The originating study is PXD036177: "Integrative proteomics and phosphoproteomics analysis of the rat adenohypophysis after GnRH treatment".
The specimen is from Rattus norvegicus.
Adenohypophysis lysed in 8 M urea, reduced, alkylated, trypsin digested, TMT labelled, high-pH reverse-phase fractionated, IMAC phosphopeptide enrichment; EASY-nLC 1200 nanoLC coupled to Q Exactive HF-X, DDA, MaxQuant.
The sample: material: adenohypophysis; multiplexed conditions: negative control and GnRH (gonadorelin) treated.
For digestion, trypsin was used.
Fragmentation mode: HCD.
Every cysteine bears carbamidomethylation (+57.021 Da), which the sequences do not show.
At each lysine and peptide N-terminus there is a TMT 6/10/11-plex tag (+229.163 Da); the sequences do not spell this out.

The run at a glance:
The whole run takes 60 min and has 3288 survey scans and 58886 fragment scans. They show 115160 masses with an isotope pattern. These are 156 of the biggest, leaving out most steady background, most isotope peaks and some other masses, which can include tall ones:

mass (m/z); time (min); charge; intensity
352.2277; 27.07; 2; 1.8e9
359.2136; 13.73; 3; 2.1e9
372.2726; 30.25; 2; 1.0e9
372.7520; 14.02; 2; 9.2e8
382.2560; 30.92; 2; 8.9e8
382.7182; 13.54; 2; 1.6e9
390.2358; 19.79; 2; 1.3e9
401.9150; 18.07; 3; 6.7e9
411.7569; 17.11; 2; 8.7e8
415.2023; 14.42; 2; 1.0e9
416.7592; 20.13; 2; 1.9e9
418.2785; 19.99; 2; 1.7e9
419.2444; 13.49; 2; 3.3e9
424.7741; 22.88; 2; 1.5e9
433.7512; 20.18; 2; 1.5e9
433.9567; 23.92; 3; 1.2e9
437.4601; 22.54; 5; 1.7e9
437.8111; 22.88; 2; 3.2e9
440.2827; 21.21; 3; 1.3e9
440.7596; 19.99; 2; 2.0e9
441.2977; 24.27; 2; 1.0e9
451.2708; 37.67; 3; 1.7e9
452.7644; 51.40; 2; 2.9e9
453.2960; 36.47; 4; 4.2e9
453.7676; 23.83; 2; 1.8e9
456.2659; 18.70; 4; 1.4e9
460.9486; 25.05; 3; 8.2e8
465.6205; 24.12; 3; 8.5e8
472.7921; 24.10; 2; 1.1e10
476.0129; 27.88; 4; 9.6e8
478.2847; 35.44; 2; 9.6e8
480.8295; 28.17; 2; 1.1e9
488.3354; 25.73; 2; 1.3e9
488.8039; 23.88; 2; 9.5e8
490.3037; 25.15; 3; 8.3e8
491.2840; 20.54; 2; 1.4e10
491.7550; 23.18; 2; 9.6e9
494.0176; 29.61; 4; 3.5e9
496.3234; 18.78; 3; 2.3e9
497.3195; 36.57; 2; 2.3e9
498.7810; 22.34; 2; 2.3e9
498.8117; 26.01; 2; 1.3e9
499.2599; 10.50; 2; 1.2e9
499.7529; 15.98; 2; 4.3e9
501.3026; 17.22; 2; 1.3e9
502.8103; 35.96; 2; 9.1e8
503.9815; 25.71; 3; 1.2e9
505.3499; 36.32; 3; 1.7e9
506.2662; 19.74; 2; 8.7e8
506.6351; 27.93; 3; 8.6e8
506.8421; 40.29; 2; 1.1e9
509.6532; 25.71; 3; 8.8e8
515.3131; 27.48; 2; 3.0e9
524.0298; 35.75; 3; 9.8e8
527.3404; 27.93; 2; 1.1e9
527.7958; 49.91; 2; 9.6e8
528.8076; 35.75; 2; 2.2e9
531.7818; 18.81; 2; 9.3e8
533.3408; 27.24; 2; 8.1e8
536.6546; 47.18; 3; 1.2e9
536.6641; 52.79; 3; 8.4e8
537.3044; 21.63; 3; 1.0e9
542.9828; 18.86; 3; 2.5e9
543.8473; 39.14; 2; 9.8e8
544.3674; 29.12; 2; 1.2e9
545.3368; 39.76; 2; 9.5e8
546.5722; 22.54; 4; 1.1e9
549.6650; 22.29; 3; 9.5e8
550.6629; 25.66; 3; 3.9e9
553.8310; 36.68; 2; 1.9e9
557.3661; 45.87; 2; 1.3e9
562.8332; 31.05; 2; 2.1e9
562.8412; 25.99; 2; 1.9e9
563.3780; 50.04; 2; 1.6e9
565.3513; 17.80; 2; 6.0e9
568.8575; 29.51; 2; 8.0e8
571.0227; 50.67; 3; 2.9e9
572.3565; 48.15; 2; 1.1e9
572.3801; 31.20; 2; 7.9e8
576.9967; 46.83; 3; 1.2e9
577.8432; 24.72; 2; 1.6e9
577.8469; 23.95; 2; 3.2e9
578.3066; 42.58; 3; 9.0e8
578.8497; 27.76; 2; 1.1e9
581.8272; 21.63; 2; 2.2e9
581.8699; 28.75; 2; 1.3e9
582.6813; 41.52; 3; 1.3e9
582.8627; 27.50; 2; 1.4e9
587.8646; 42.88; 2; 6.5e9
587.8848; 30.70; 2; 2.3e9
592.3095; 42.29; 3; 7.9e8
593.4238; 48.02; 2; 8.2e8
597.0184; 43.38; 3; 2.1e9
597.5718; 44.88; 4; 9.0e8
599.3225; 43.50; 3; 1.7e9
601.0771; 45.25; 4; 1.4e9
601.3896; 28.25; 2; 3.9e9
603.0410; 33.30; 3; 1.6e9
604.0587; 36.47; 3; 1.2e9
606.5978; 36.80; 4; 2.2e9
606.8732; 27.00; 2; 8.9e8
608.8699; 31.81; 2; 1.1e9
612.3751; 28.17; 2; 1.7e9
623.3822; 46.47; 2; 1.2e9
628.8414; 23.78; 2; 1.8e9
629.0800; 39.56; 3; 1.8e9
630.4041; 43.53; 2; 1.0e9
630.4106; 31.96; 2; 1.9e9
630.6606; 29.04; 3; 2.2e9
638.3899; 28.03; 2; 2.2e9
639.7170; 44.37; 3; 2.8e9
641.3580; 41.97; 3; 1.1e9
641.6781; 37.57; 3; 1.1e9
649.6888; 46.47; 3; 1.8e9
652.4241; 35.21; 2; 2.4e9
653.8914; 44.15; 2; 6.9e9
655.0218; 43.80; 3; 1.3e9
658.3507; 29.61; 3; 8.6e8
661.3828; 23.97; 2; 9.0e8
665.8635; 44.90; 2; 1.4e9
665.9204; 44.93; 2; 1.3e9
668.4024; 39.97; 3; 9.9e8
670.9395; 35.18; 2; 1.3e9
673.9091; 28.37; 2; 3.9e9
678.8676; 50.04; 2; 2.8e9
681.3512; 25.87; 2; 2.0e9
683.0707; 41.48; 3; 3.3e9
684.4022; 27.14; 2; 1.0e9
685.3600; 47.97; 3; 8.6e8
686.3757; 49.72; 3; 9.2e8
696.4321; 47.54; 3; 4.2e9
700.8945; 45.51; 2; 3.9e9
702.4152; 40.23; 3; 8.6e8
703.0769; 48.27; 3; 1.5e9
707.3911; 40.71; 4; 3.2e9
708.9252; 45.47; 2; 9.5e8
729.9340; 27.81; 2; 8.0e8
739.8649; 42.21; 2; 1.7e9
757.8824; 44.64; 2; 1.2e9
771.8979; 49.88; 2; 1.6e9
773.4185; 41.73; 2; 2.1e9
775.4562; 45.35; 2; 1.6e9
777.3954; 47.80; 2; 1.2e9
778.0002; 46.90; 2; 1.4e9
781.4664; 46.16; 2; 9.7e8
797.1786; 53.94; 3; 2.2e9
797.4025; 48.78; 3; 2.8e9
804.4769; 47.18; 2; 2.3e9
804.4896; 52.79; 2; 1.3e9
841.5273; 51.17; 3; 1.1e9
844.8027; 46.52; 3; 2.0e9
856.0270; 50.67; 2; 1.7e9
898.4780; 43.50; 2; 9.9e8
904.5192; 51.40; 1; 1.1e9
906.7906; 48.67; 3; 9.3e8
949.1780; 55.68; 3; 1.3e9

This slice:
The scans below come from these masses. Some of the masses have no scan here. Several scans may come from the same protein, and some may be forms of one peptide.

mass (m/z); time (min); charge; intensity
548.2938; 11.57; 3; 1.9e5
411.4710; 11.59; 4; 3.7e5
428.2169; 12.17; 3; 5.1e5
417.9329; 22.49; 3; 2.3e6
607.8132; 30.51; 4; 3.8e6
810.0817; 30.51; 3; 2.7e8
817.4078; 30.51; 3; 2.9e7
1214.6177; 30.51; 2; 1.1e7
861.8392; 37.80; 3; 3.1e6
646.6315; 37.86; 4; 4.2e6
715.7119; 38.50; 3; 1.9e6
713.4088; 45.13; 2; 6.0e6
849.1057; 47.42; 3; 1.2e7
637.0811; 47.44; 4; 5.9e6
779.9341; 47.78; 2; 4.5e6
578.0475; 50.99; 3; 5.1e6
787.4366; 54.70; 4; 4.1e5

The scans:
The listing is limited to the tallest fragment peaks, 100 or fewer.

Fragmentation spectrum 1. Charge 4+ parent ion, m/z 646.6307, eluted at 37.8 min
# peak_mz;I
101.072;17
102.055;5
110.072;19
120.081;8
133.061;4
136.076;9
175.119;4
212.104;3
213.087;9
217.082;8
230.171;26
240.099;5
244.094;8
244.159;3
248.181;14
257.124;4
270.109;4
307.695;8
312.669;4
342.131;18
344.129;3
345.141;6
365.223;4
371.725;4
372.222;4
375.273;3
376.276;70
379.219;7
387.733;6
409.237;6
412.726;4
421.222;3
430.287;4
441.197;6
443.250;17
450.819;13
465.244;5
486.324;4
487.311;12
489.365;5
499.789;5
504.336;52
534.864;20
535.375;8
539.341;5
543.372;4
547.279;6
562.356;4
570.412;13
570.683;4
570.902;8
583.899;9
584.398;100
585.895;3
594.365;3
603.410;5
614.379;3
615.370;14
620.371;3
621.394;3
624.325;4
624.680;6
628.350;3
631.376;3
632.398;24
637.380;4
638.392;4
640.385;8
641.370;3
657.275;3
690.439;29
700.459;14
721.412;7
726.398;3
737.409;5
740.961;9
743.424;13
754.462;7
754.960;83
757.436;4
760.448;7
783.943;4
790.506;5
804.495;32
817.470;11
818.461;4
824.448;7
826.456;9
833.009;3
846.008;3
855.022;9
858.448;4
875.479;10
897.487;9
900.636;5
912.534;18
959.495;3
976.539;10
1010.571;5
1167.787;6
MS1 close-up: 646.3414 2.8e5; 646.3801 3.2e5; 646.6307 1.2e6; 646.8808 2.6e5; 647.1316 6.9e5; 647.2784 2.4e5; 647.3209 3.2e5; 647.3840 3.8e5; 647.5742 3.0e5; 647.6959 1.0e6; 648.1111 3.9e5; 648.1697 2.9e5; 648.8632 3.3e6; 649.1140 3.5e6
Ranking:
- SIIKPAVPDEVTDQQQK (99%)
Peak labels: {"Imm-Q": 101.072, "Imm-E": 102.055, "int(PD)": 213.087, "int(TD)": 217.082, "whole tag": 230.171, "int(DQ)": 244.094, "y2-NH3^2": 244.159, "int(QQ)": 257.124, "int(PDE)": 342.131, "int(TDQ)": 345.141, "y1": 376.276, "b2": 430.287, "int(VPDE)": 441.197, "b4^2": 450.819, "y2-H2O": 486.324, "y2-NH3": 487.311, "y2": 504.336, "b6^2": 534.864, "b3": 543.372, "b7^2": 584.398, "y3-NH3": 615.370, "y3": 632.398, "int(PDEVTD)": 657.275, "b9^2": 690.439, "y4-NH3": 743.424, "b10^2": 754.960, "y4": 760.448, "b11^2": 804.495, "b12-H2O^2": 846.008, "b12^2": 855.022, "y5-NH3": 858.448, "y5": 875.479, "b4": 900.636, "b13^2": 912.534, "y6-NH3": 959.495, "b7": 1167.787}

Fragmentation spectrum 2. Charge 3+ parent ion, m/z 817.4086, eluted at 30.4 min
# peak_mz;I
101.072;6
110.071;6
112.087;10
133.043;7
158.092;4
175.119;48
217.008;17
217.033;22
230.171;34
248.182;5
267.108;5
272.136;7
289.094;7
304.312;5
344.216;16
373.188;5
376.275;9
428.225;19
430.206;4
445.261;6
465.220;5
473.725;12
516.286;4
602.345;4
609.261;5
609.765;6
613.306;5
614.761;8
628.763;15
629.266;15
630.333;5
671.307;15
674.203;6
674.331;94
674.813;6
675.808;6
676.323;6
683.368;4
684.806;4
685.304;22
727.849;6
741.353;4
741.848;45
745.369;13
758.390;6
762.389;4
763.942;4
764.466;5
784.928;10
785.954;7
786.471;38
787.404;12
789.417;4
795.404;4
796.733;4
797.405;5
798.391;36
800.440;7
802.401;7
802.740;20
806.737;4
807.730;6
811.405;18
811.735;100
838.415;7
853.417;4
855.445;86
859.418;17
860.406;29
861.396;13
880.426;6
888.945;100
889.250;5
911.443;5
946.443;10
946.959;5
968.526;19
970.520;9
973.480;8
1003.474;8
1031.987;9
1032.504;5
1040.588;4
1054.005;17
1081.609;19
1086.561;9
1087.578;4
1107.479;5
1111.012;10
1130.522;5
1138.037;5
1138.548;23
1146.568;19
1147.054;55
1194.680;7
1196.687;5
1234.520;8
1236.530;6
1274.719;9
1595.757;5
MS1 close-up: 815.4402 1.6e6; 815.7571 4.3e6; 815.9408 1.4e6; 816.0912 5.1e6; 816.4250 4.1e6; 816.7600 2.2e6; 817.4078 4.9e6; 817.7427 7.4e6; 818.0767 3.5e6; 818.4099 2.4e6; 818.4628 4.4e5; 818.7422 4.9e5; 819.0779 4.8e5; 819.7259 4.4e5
Ranking: unassigned

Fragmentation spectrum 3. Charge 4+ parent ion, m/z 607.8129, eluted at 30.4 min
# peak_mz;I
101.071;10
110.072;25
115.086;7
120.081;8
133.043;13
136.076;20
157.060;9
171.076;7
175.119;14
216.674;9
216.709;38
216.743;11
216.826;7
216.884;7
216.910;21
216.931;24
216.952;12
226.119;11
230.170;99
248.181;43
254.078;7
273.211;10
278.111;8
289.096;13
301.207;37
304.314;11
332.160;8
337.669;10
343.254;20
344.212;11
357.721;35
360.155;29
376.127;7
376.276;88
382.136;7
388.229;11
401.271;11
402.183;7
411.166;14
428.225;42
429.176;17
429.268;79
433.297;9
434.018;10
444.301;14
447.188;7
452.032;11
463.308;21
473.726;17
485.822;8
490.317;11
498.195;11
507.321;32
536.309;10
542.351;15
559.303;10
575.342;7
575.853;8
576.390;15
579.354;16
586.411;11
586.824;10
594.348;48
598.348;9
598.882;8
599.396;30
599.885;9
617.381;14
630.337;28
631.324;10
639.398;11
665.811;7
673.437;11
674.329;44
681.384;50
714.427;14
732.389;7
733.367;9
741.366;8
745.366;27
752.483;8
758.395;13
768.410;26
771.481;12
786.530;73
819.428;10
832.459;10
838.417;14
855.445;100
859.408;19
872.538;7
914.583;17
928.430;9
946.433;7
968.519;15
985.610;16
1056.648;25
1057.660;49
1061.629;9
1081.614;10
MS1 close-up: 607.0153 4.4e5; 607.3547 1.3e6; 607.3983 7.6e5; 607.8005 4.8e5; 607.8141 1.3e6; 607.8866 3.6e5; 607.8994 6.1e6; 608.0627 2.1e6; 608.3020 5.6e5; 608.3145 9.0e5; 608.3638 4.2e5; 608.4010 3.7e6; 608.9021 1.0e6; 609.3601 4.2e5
Ranking:
- NTNDANSCQIIIPQNQVNR (99%)
Peak labels: {"Imm-Q": 101.071, "Imm-C(cam)": 133.043, "y1": 175.119, "whole tag": 230.170, "b1": 344.212, "y3": 388.229, "y7^2": 428.225, "b3": 559.303, "y5": 630.337, "b4": 674.329, "y6-NH3": 741.366, "b5": 745.366, "y6": 758.395, "y7-NH3": 838.417, "y7": 855.445, "b6": 859.408, "b7-H2O": 928.430, "b7": 946.433, "y8": 968.519, "y9": 1081.614}

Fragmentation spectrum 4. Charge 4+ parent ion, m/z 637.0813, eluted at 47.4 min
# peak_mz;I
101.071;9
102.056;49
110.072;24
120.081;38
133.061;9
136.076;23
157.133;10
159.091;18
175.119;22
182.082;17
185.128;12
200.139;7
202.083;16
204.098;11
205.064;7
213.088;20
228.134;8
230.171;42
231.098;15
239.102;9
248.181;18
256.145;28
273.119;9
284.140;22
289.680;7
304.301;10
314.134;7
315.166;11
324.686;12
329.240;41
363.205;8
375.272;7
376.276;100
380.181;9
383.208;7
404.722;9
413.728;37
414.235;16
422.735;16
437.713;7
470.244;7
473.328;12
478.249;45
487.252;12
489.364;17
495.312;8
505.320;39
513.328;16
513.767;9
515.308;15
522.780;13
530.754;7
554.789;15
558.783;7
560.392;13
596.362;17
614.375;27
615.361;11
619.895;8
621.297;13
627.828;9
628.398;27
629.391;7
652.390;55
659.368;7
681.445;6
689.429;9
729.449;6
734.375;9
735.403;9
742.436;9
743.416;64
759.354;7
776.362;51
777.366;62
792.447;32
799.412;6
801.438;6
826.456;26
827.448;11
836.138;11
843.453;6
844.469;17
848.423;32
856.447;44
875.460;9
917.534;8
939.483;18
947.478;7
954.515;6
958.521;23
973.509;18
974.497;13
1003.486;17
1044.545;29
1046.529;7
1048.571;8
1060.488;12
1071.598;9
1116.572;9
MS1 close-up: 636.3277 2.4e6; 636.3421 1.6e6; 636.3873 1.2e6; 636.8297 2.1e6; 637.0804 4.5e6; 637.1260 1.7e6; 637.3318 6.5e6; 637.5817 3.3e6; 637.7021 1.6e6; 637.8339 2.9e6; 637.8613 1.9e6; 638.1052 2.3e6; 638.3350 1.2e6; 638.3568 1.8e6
Ranking:
- VPSTETEALASNLM[Oxidation]GM[Oxidation]FEK (99%)
Peak labels: {"Imm-E": 102.056, "Imm-F": 120.081, "whole tag": 230.171, "int(ASN)": 273.119, "int(SNL)": 315.166, "b1": 329.240, "y1": 376.276, "b3-H2O": 495.312, "y2": 505.320, "b3": 513.328, "y7^2": 558.783, "b4-H2O": 596.362, "b4": 614.375, "y3": 652.390, "b5": 743.416, "y5-CH4SO": 792.447, "y4": 799.412, "b6-H2O": 826.456, "b6": 844.469, "y5": 856.447, "y6-CH4SO": 939.483, "b7": 973.509, "y6": 1003.486, "b8": 1044.545, "y7": 1116.572}

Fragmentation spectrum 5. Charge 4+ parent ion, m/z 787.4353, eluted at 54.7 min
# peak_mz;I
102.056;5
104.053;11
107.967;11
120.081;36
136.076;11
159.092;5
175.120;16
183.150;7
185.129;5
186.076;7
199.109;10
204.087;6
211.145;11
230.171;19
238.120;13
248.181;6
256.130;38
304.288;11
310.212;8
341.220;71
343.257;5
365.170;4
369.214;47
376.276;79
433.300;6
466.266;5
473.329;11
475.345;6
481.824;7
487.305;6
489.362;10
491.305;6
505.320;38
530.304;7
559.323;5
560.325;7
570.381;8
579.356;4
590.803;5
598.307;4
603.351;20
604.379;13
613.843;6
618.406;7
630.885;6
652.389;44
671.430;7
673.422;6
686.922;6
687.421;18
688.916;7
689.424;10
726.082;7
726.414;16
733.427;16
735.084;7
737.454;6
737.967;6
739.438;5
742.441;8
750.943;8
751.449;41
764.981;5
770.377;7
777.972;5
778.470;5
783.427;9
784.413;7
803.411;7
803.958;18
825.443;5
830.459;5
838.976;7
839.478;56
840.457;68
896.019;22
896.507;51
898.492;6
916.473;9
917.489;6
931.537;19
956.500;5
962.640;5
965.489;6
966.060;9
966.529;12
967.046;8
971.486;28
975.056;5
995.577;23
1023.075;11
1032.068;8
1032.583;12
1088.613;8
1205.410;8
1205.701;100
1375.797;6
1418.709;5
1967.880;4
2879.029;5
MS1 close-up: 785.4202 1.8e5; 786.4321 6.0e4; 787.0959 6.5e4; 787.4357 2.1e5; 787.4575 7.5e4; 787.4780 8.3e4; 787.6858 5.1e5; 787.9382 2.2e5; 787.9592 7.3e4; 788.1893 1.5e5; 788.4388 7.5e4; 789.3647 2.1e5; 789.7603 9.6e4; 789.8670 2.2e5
Against scan 4, this peptide measures about 601.42 Da heavier. Recurring here: that scan's y1, y2 and y3.
Ranking:
- IYKVPSTETEALASNLMGMFEK (99%)
Peak labels: {"Imm-E": 102.056, "Imm-M": 104.053, "Imm-F": 120.081, "Imm-Y": 136.076, "whole tag": 230.171, "b1": 343.257, "y1": 376.276, "b4^2": 481.824, "y2-H2O": 487.305, "y2": 505.320, "y8-H2O^2": 590.803, "y3": 652.389, "b8^2": 688.916, "b8^2 13C": 689.424, "b9^2": 739.438, "y4": 783.427, "b10^2": 803.958, "b11-H2O^2": 830.459, "b11^2": 839.478, "y5": 840.457, "b12^2": 896.019, "b13^2": 931.537, "b4": 962.640, "b14-H2O^2": 966.060, "b14-NH3^2": 966.529, "y6": 971.486, "b14^2": 975.056, "b15-H2O^2": 1023.075, "b15^2": 1032.068, "b16^2": 1088.613}

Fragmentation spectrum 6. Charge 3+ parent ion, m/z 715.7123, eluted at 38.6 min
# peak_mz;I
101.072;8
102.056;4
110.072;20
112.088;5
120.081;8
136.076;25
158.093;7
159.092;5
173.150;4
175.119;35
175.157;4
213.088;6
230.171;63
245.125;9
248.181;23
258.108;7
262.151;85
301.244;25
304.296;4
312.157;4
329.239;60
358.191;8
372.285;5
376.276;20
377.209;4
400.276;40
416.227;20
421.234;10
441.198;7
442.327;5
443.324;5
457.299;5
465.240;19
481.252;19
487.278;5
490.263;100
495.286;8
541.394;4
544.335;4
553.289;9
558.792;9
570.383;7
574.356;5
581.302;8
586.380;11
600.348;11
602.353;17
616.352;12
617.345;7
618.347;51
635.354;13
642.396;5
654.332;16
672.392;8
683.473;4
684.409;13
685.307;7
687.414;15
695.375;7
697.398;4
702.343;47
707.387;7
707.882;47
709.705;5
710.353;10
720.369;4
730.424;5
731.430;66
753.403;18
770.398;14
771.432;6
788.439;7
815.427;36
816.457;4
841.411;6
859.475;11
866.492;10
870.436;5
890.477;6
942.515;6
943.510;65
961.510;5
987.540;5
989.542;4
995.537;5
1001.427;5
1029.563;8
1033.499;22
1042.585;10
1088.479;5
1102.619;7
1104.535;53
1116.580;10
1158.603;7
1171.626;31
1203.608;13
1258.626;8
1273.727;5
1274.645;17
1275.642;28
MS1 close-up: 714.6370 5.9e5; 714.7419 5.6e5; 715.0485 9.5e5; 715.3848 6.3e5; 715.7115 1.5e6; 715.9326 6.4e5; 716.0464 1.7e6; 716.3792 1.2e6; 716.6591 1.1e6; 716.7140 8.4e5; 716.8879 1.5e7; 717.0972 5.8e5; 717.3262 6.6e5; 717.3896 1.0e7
Ranking:
- EGALSTAQEYLVTHPSGR (90%)
Peak labels: {"Imm-Q": 101.072, "Imm-E": 102.056, "Imm-H": 110.072, "Imm-R-NH3": 112.088, "Imm-Y": 136.076, "y1-NH3": 158.093, "y1": 175.119, "whole tag": 230.171, "y7^2": 377.209, "b2": 416.227, "b3": 487.278, "y5": 553.289, "b4": 600.348, "y6": 654.332, "parent-H2O^3": 709.705, "y7": 753.403, "b6": 788.439, "b7": 859.475, "y8": 866.492, "b8": 987.540, "y9": 1029.563, "b9": 1116.580, "y10": 1158.603}
Probably mixed in: VLVAVSGVGSGTR, 2+, precursor 715.93. Ions: b2 442.327, b3 541.394, y8 720.369, y10 890.477, y11 989.542

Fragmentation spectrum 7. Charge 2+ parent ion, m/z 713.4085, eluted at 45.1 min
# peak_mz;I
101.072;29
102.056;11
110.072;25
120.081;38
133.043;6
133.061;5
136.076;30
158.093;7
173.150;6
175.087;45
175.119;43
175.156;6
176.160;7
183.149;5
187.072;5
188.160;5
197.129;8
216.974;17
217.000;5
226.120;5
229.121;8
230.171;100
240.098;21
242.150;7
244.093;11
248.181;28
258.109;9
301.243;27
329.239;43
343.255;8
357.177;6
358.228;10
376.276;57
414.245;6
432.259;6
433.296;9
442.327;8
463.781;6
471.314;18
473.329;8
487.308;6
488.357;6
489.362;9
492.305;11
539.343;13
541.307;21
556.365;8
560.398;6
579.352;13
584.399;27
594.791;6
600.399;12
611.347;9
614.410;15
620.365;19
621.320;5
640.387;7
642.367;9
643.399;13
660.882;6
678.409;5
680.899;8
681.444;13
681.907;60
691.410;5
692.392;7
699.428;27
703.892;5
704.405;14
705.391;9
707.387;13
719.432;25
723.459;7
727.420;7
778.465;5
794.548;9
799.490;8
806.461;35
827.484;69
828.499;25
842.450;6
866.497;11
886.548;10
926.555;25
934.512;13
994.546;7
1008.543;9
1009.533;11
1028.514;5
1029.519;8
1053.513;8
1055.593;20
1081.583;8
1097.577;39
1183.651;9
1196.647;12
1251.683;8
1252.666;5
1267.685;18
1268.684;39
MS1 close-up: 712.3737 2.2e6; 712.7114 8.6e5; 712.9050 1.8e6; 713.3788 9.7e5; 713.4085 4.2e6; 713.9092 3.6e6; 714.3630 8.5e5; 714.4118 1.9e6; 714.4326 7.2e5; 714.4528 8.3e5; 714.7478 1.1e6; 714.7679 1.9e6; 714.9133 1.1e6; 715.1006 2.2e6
Ranking:
- VYQVFQSVAR (99%)
Peak labels: {"Imm-Q": 101.072, "Imm-F": 120.081, "Imm-Y": 136.076, "y1-NH3": 158.093, "y1": 175.119, "whole tag": 230.171, "a1": 301.243, "b1": 329.239, "y4-H2O": 414.245, "y4": 432.259, "b2": 492.305, "b3": 620.365, "parent-H2O^2": 704.405, "y6": 707.387, "b4": 719.432, "y7": 806.461, "b5": 866.497, "y8": 934.512, "b6": 994.546, "b7": 1081.583, "y9": 1097.577, "b9": 1251.683}

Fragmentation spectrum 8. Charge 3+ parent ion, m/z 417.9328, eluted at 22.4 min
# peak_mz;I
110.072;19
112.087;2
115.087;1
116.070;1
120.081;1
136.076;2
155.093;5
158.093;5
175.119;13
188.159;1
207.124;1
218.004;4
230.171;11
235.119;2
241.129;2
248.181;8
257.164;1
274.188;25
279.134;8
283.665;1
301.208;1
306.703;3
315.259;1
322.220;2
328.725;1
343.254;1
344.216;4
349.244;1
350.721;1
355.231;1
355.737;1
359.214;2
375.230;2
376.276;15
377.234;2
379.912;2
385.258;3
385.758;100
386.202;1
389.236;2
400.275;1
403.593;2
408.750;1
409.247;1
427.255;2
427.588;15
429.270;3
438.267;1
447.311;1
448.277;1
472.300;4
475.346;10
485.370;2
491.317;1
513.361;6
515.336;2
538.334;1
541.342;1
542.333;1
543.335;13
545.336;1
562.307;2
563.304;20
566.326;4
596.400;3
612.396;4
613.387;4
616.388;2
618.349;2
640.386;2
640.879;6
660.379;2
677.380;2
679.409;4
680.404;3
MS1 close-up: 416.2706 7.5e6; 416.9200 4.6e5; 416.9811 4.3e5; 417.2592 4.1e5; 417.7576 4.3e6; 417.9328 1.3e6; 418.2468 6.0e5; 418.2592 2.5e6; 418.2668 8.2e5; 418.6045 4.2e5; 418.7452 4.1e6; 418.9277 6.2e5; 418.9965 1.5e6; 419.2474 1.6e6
Ranking:
- ELAPHVK (99%)
Peak labels: {"Imm-H": 110.072, "whole tag": 230.171, "y3^2": 306.703, "y4^2": 355.231, "b1": 359.214, "y1": 376.276, "b2": 472.300, "y2": 475.346, "a3": 515.336, "b3": 543.335, "y3": 612.396, "b4": 640.386}

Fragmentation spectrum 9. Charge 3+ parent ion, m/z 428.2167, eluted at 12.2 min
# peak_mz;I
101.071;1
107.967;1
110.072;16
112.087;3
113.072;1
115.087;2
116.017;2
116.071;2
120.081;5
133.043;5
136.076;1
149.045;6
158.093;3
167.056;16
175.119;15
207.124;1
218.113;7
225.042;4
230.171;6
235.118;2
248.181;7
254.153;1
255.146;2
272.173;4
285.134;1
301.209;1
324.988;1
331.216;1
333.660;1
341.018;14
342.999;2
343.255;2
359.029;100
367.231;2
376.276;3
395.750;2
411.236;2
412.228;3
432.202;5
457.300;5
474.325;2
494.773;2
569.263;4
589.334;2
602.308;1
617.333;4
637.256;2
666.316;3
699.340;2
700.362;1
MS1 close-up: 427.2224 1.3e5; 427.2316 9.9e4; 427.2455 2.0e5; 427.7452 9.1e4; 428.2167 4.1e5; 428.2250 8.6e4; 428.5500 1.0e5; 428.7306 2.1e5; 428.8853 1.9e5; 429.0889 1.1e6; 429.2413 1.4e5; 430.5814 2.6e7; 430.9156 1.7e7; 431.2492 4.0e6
Ranking:
- INCPHCPR (99%)
Peak labels: {"Imm-H": 110.072, "Imm-R-NH3": 112.087, "Imm-C(cam)": 133.043, "y1-NH3": 158.093, "y1": 175.119, "whole tag": 230.171, "y2-NH3": 255.146, "y2": 272.173, "y4^2": 285.134, "y5^2": 333.660, "b1": 343.255, "y3": 432.202, "b2": 457.300, "y4": 569.263, "a3": 589.334, "b3": 617.333, "y5": 666.316}

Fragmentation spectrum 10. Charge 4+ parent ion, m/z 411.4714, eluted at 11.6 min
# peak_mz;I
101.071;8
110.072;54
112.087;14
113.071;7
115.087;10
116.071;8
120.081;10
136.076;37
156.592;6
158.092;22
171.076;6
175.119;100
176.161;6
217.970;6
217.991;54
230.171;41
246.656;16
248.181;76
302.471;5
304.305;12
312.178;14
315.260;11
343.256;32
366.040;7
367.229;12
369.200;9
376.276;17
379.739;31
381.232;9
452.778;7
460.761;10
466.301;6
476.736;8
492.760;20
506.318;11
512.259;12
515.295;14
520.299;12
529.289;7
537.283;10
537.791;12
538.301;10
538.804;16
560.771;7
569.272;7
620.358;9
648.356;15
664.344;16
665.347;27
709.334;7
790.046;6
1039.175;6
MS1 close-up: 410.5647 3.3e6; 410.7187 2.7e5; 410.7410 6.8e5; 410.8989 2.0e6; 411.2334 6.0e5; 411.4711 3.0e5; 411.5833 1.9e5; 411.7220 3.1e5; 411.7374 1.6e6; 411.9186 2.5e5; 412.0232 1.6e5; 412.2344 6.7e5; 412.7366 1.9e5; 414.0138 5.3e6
Ranking:
- IYNASRPQDGHR (99%)
Peak labels: {"Imm-Q": 101.071, "Imm-H": 110.072, "Imm-R-NH3": 112.087, "Imm-Y": 136.076, "y2^2": 156.592, "y1-NH3": 158.092, "y1": 175.119, "whole tag": 230.171, "y2": 312.178, "a1": 315.260, "b1": 343.256, "y3": 369.200, "y8^2": 476.736, "b2": 506.318, "y9^2": 512.259, "y10-NH3^2": 560.771, "y10^2": 569.272, "b3": 620.358, "y6": 709.334}

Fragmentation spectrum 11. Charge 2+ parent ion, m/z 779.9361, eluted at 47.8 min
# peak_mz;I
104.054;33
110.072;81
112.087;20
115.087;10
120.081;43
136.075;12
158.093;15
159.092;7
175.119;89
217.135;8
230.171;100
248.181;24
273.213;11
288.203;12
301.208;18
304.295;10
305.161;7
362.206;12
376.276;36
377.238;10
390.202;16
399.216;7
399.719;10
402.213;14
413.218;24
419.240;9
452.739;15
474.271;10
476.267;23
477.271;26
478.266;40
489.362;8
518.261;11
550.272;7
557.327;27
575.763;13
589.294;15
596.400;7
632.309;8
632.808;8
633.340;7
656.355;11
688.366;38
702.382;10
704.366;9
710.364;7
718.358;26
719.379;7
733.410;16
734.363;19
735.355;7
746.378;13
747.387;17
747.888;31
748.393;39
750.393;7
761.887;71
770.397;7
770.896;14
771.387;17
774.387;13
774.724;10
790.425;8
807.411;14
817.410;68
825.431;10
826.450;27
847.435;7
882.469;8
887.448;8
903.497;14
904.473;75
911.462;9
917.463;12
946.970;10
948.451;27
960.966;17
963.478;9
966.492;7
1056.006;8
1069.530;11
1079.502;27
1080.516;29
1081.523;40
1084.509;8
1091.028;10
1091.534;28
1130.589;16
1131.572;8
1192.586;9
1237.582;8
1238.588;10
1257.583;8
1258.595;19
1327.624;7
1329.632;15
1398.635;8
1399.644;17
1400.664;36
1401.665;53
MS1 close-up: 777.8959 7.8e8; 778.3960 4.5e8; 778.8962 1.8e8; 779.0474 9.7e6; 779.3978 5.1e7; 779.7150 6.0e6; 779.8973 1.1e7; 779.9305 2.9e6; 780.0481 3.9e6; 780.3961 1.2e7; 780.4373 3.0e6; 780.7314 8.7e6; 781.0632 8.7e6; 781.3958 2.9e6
Ranking:
- FLQDGLPPTWR (90%)
Peak labels: {"Imm-R-NH3": 112.087, "Imm-F": 120.081, "y1-NH3": 158.093, "Imm-W": 159.092, "y1": 175.119, "whole tag": 230.171, "b1": 377.238, "y5": 656.355, "b4": 733.410, "b5": 790.425, "y7": 826.450, "b6": 903.497, "y9": 1069.530}
Probably mixed in: CQALDMMISRPPGFSPFR, 3+, precursor 780.40. Ions: y3 419.240, b2 518.261, b3 589.294, b4 702.382, y6 710.364, y7 807.411, b5 817.410, b6 948.451

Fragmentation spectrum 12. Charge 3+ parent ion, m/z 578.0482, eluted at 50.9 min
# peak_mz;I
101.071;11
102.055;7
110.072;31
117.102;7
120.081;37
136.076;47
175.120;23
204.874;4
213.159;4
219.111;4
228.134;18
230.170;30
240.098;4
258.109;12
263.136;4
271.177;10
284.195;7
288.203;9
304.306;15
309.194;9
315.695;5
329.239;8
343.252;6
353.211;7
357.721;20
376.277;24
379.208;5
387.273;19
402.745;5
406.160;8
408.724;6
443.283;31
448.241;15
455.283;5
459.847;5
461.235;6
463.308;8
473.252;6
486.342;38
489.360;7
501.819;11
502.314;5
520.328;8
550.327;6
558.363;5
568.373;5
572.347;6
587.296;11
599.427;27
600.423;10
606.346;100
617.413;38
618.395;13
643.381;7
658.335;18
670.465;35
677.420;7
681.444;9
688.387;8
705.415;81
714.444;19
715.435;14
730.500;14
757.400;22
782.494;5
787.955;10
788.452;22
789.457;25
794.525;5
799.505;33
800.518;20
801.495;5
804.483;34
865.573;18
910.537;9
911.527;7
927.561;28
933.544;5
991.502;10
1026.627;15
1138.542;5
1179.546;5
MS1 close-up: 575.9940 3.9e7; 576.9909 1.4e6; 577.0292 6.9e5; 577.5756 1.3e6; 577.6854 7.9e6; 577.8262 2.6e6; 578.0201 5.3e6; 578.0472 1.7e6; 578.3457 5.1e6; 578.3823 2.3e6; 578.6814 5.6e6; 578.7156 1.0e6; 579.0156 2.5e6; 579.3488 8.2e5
Ranking:
- LPQILAHLGALK (90%)
Peak labels: {"Imm-Q": 101.071, "Imm-H": 110.072, "whole tag": 230.170, "b1": 343.252, "y1": 376.277, "y2": 489.360, "b7^2": 501.819, "b8^2": 558.363, "b3": 568.373, "y4": 617.413, "b4": 681.444, "y5": 730.500, "b5": 794.525, "b6": 865.573}
Probably mixed in: ENNAVYAFLGLTAPPGSK, 4+, precursor 577.58. Ions: y2 463.308, b2 473.252, y3 520.328, b3 587.296, b4 658.335, b5 757.400, b7 991.502

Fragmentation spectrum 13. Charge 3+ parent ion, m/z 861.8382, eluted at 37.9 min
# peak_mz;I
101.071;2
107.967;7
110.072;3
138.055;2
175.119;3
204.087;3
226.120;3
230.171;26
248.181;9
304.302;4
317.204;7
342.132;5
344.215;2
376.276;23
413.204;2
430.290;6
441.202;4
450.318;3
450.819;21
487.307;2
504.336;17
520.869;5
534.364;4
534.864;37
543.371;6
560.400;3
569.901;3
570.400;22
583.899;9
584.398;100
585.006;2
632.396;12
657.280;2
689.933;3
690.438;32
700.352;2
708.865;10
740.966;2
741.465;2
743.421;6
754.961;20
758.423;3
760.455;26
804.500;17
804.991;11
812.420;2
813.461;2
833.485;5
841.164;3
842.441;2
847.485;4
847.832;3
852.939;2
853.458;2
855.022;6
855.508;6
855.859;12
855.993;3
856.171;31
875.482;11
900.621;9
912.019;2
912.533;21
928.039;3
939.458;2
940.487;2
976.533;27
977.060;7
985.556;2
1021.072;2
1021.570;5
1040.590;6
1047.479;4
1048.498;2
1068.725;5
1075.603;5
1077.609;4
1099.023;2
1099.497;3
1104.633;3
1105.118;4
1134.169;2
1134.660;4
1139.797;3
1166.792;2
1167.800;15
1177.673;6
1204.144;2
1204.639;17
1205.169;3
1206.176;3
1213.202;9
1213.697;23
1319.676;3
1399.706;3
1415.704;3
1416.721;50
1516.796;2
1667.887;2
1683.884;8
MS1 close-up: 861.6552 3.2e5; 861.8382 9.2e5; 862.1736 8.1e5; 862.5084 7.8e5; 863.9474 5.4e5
Same neutral mass as scan 1, in a different charge state and at about the same time. Shared peaks include that scan's b11^2, b12^2, b13^2, y1, y2, y3, y4 and y5.
Ranking:
- SIIKPAVPDEVTDQQQK (99%)
Peak labels: {"Imm-Q": 101.071, "whole tag": 230.171, "b1": 317.204, "int(PDE)": 342.132, "y1": 376.276, "b2": 430.290, "int(VPDE)": 441.202, "b4^2": 450.819, "y2-NH3": 487.307, "y2": 504.336, "b6^2": 534.864, "b3": 543.371, "b7^2": 584.398, "y3": 632.396, "int(PDEVTD)": 657.280, "b9^2": 690.438, "y10-NH3^2": 700.352, "y10^2": 708.865, "y4-NH3": 743.421, "b10^2": 754.961, "y4": 760.455, "b11^2": 804.500, "y13^2": 842.441, "b12^2": 855.022, "parent-NH3^3": 856.171, "y5": 875.482, "b4": 900.621, "b13^2": 912.533, "y6": 976.533, "y14^2": 1021.072, "y14^2 13C": 1021.570, "b15^2": 1040.590, "b6": 1068.725, "y7": 1075.603, "y15^2": 1077.609, "b16^2": 1104.633, "y16^2": 1134.169, "a7": 1139.797, "b7": 1167.800, "y8": 1204.639, "y9": 1319.676, "y10-NH3": 1399.706, "y10": 1416.721, "y13": 1683.884}

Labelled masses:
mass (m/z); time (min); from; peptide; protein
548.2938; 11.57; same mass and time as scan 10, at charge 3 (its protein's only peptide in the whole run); IYNASRPQDGHR; Ptprm (rests on one peptide)
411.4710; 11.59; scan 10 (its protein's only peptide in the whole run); IYNASRPQDGHR; Ptprm (rests on one peptide)
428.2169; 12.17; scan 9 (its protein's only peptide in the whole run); INCPHCPR; Rreb1 (rests on one peptide)
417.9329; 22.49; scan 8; ELAPHVK; Spart
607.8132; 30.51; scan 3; NTNDANSCQIIIPQNQVNR; Gdi1 (or a close relative)
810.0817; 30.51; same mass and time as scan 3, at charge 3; NTNDANSCQIIIPQNQVNR; Gdi1 (or a close relative)
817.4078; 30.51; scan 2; unassigned; -
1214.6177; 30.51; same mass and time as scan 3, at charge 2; NTNDANSCQIIIPQNQVNR; Gdi1 (or a close relative)
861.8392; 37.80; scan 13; SIIKPAVPDEVTDQQQK; Avil
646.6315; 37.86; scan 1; SIIKPAVPDEVTDQQQK; Avil
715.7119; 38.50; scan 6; EGALSTAQEYLVTHPSGR; Avil
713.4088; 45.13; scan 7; VYQVFQSVAR; Coq5
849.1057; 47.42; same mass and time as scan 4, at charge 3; VPSTETEALASNLM[Oxidation]GM[Oxidation]FEK; Gdi1
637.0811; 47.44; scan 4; VPSTETEALASNLM[Oxidation]GM[Oxidation]FEK; Gdi1
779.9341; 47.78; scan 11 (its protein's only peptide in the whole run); FLQDGLPPTWR; Med27 (rests on one peptide)
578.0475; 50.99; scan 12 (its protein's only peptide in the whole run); LPQILAHLGALK; Qng1 (rests on one peptide)
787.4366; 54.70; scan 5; IYKVPSTETEALASNLMGMFEK; Gdi1

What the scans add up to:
- Scans 1, 6 and 13: 2 peptides of Advillin (Avil, Q9WU06). These scans cover residues 231-247 and 669-686 of its 819 residues.
- Scans 3, 4 and 5: 3 peptides of Rab GDP dissociation inhibitor alpha (Gdi1, P50398). These scans cover residues 116-137 and 310-328 of its 447 residues. 1 of the peptides could also come from a close relative.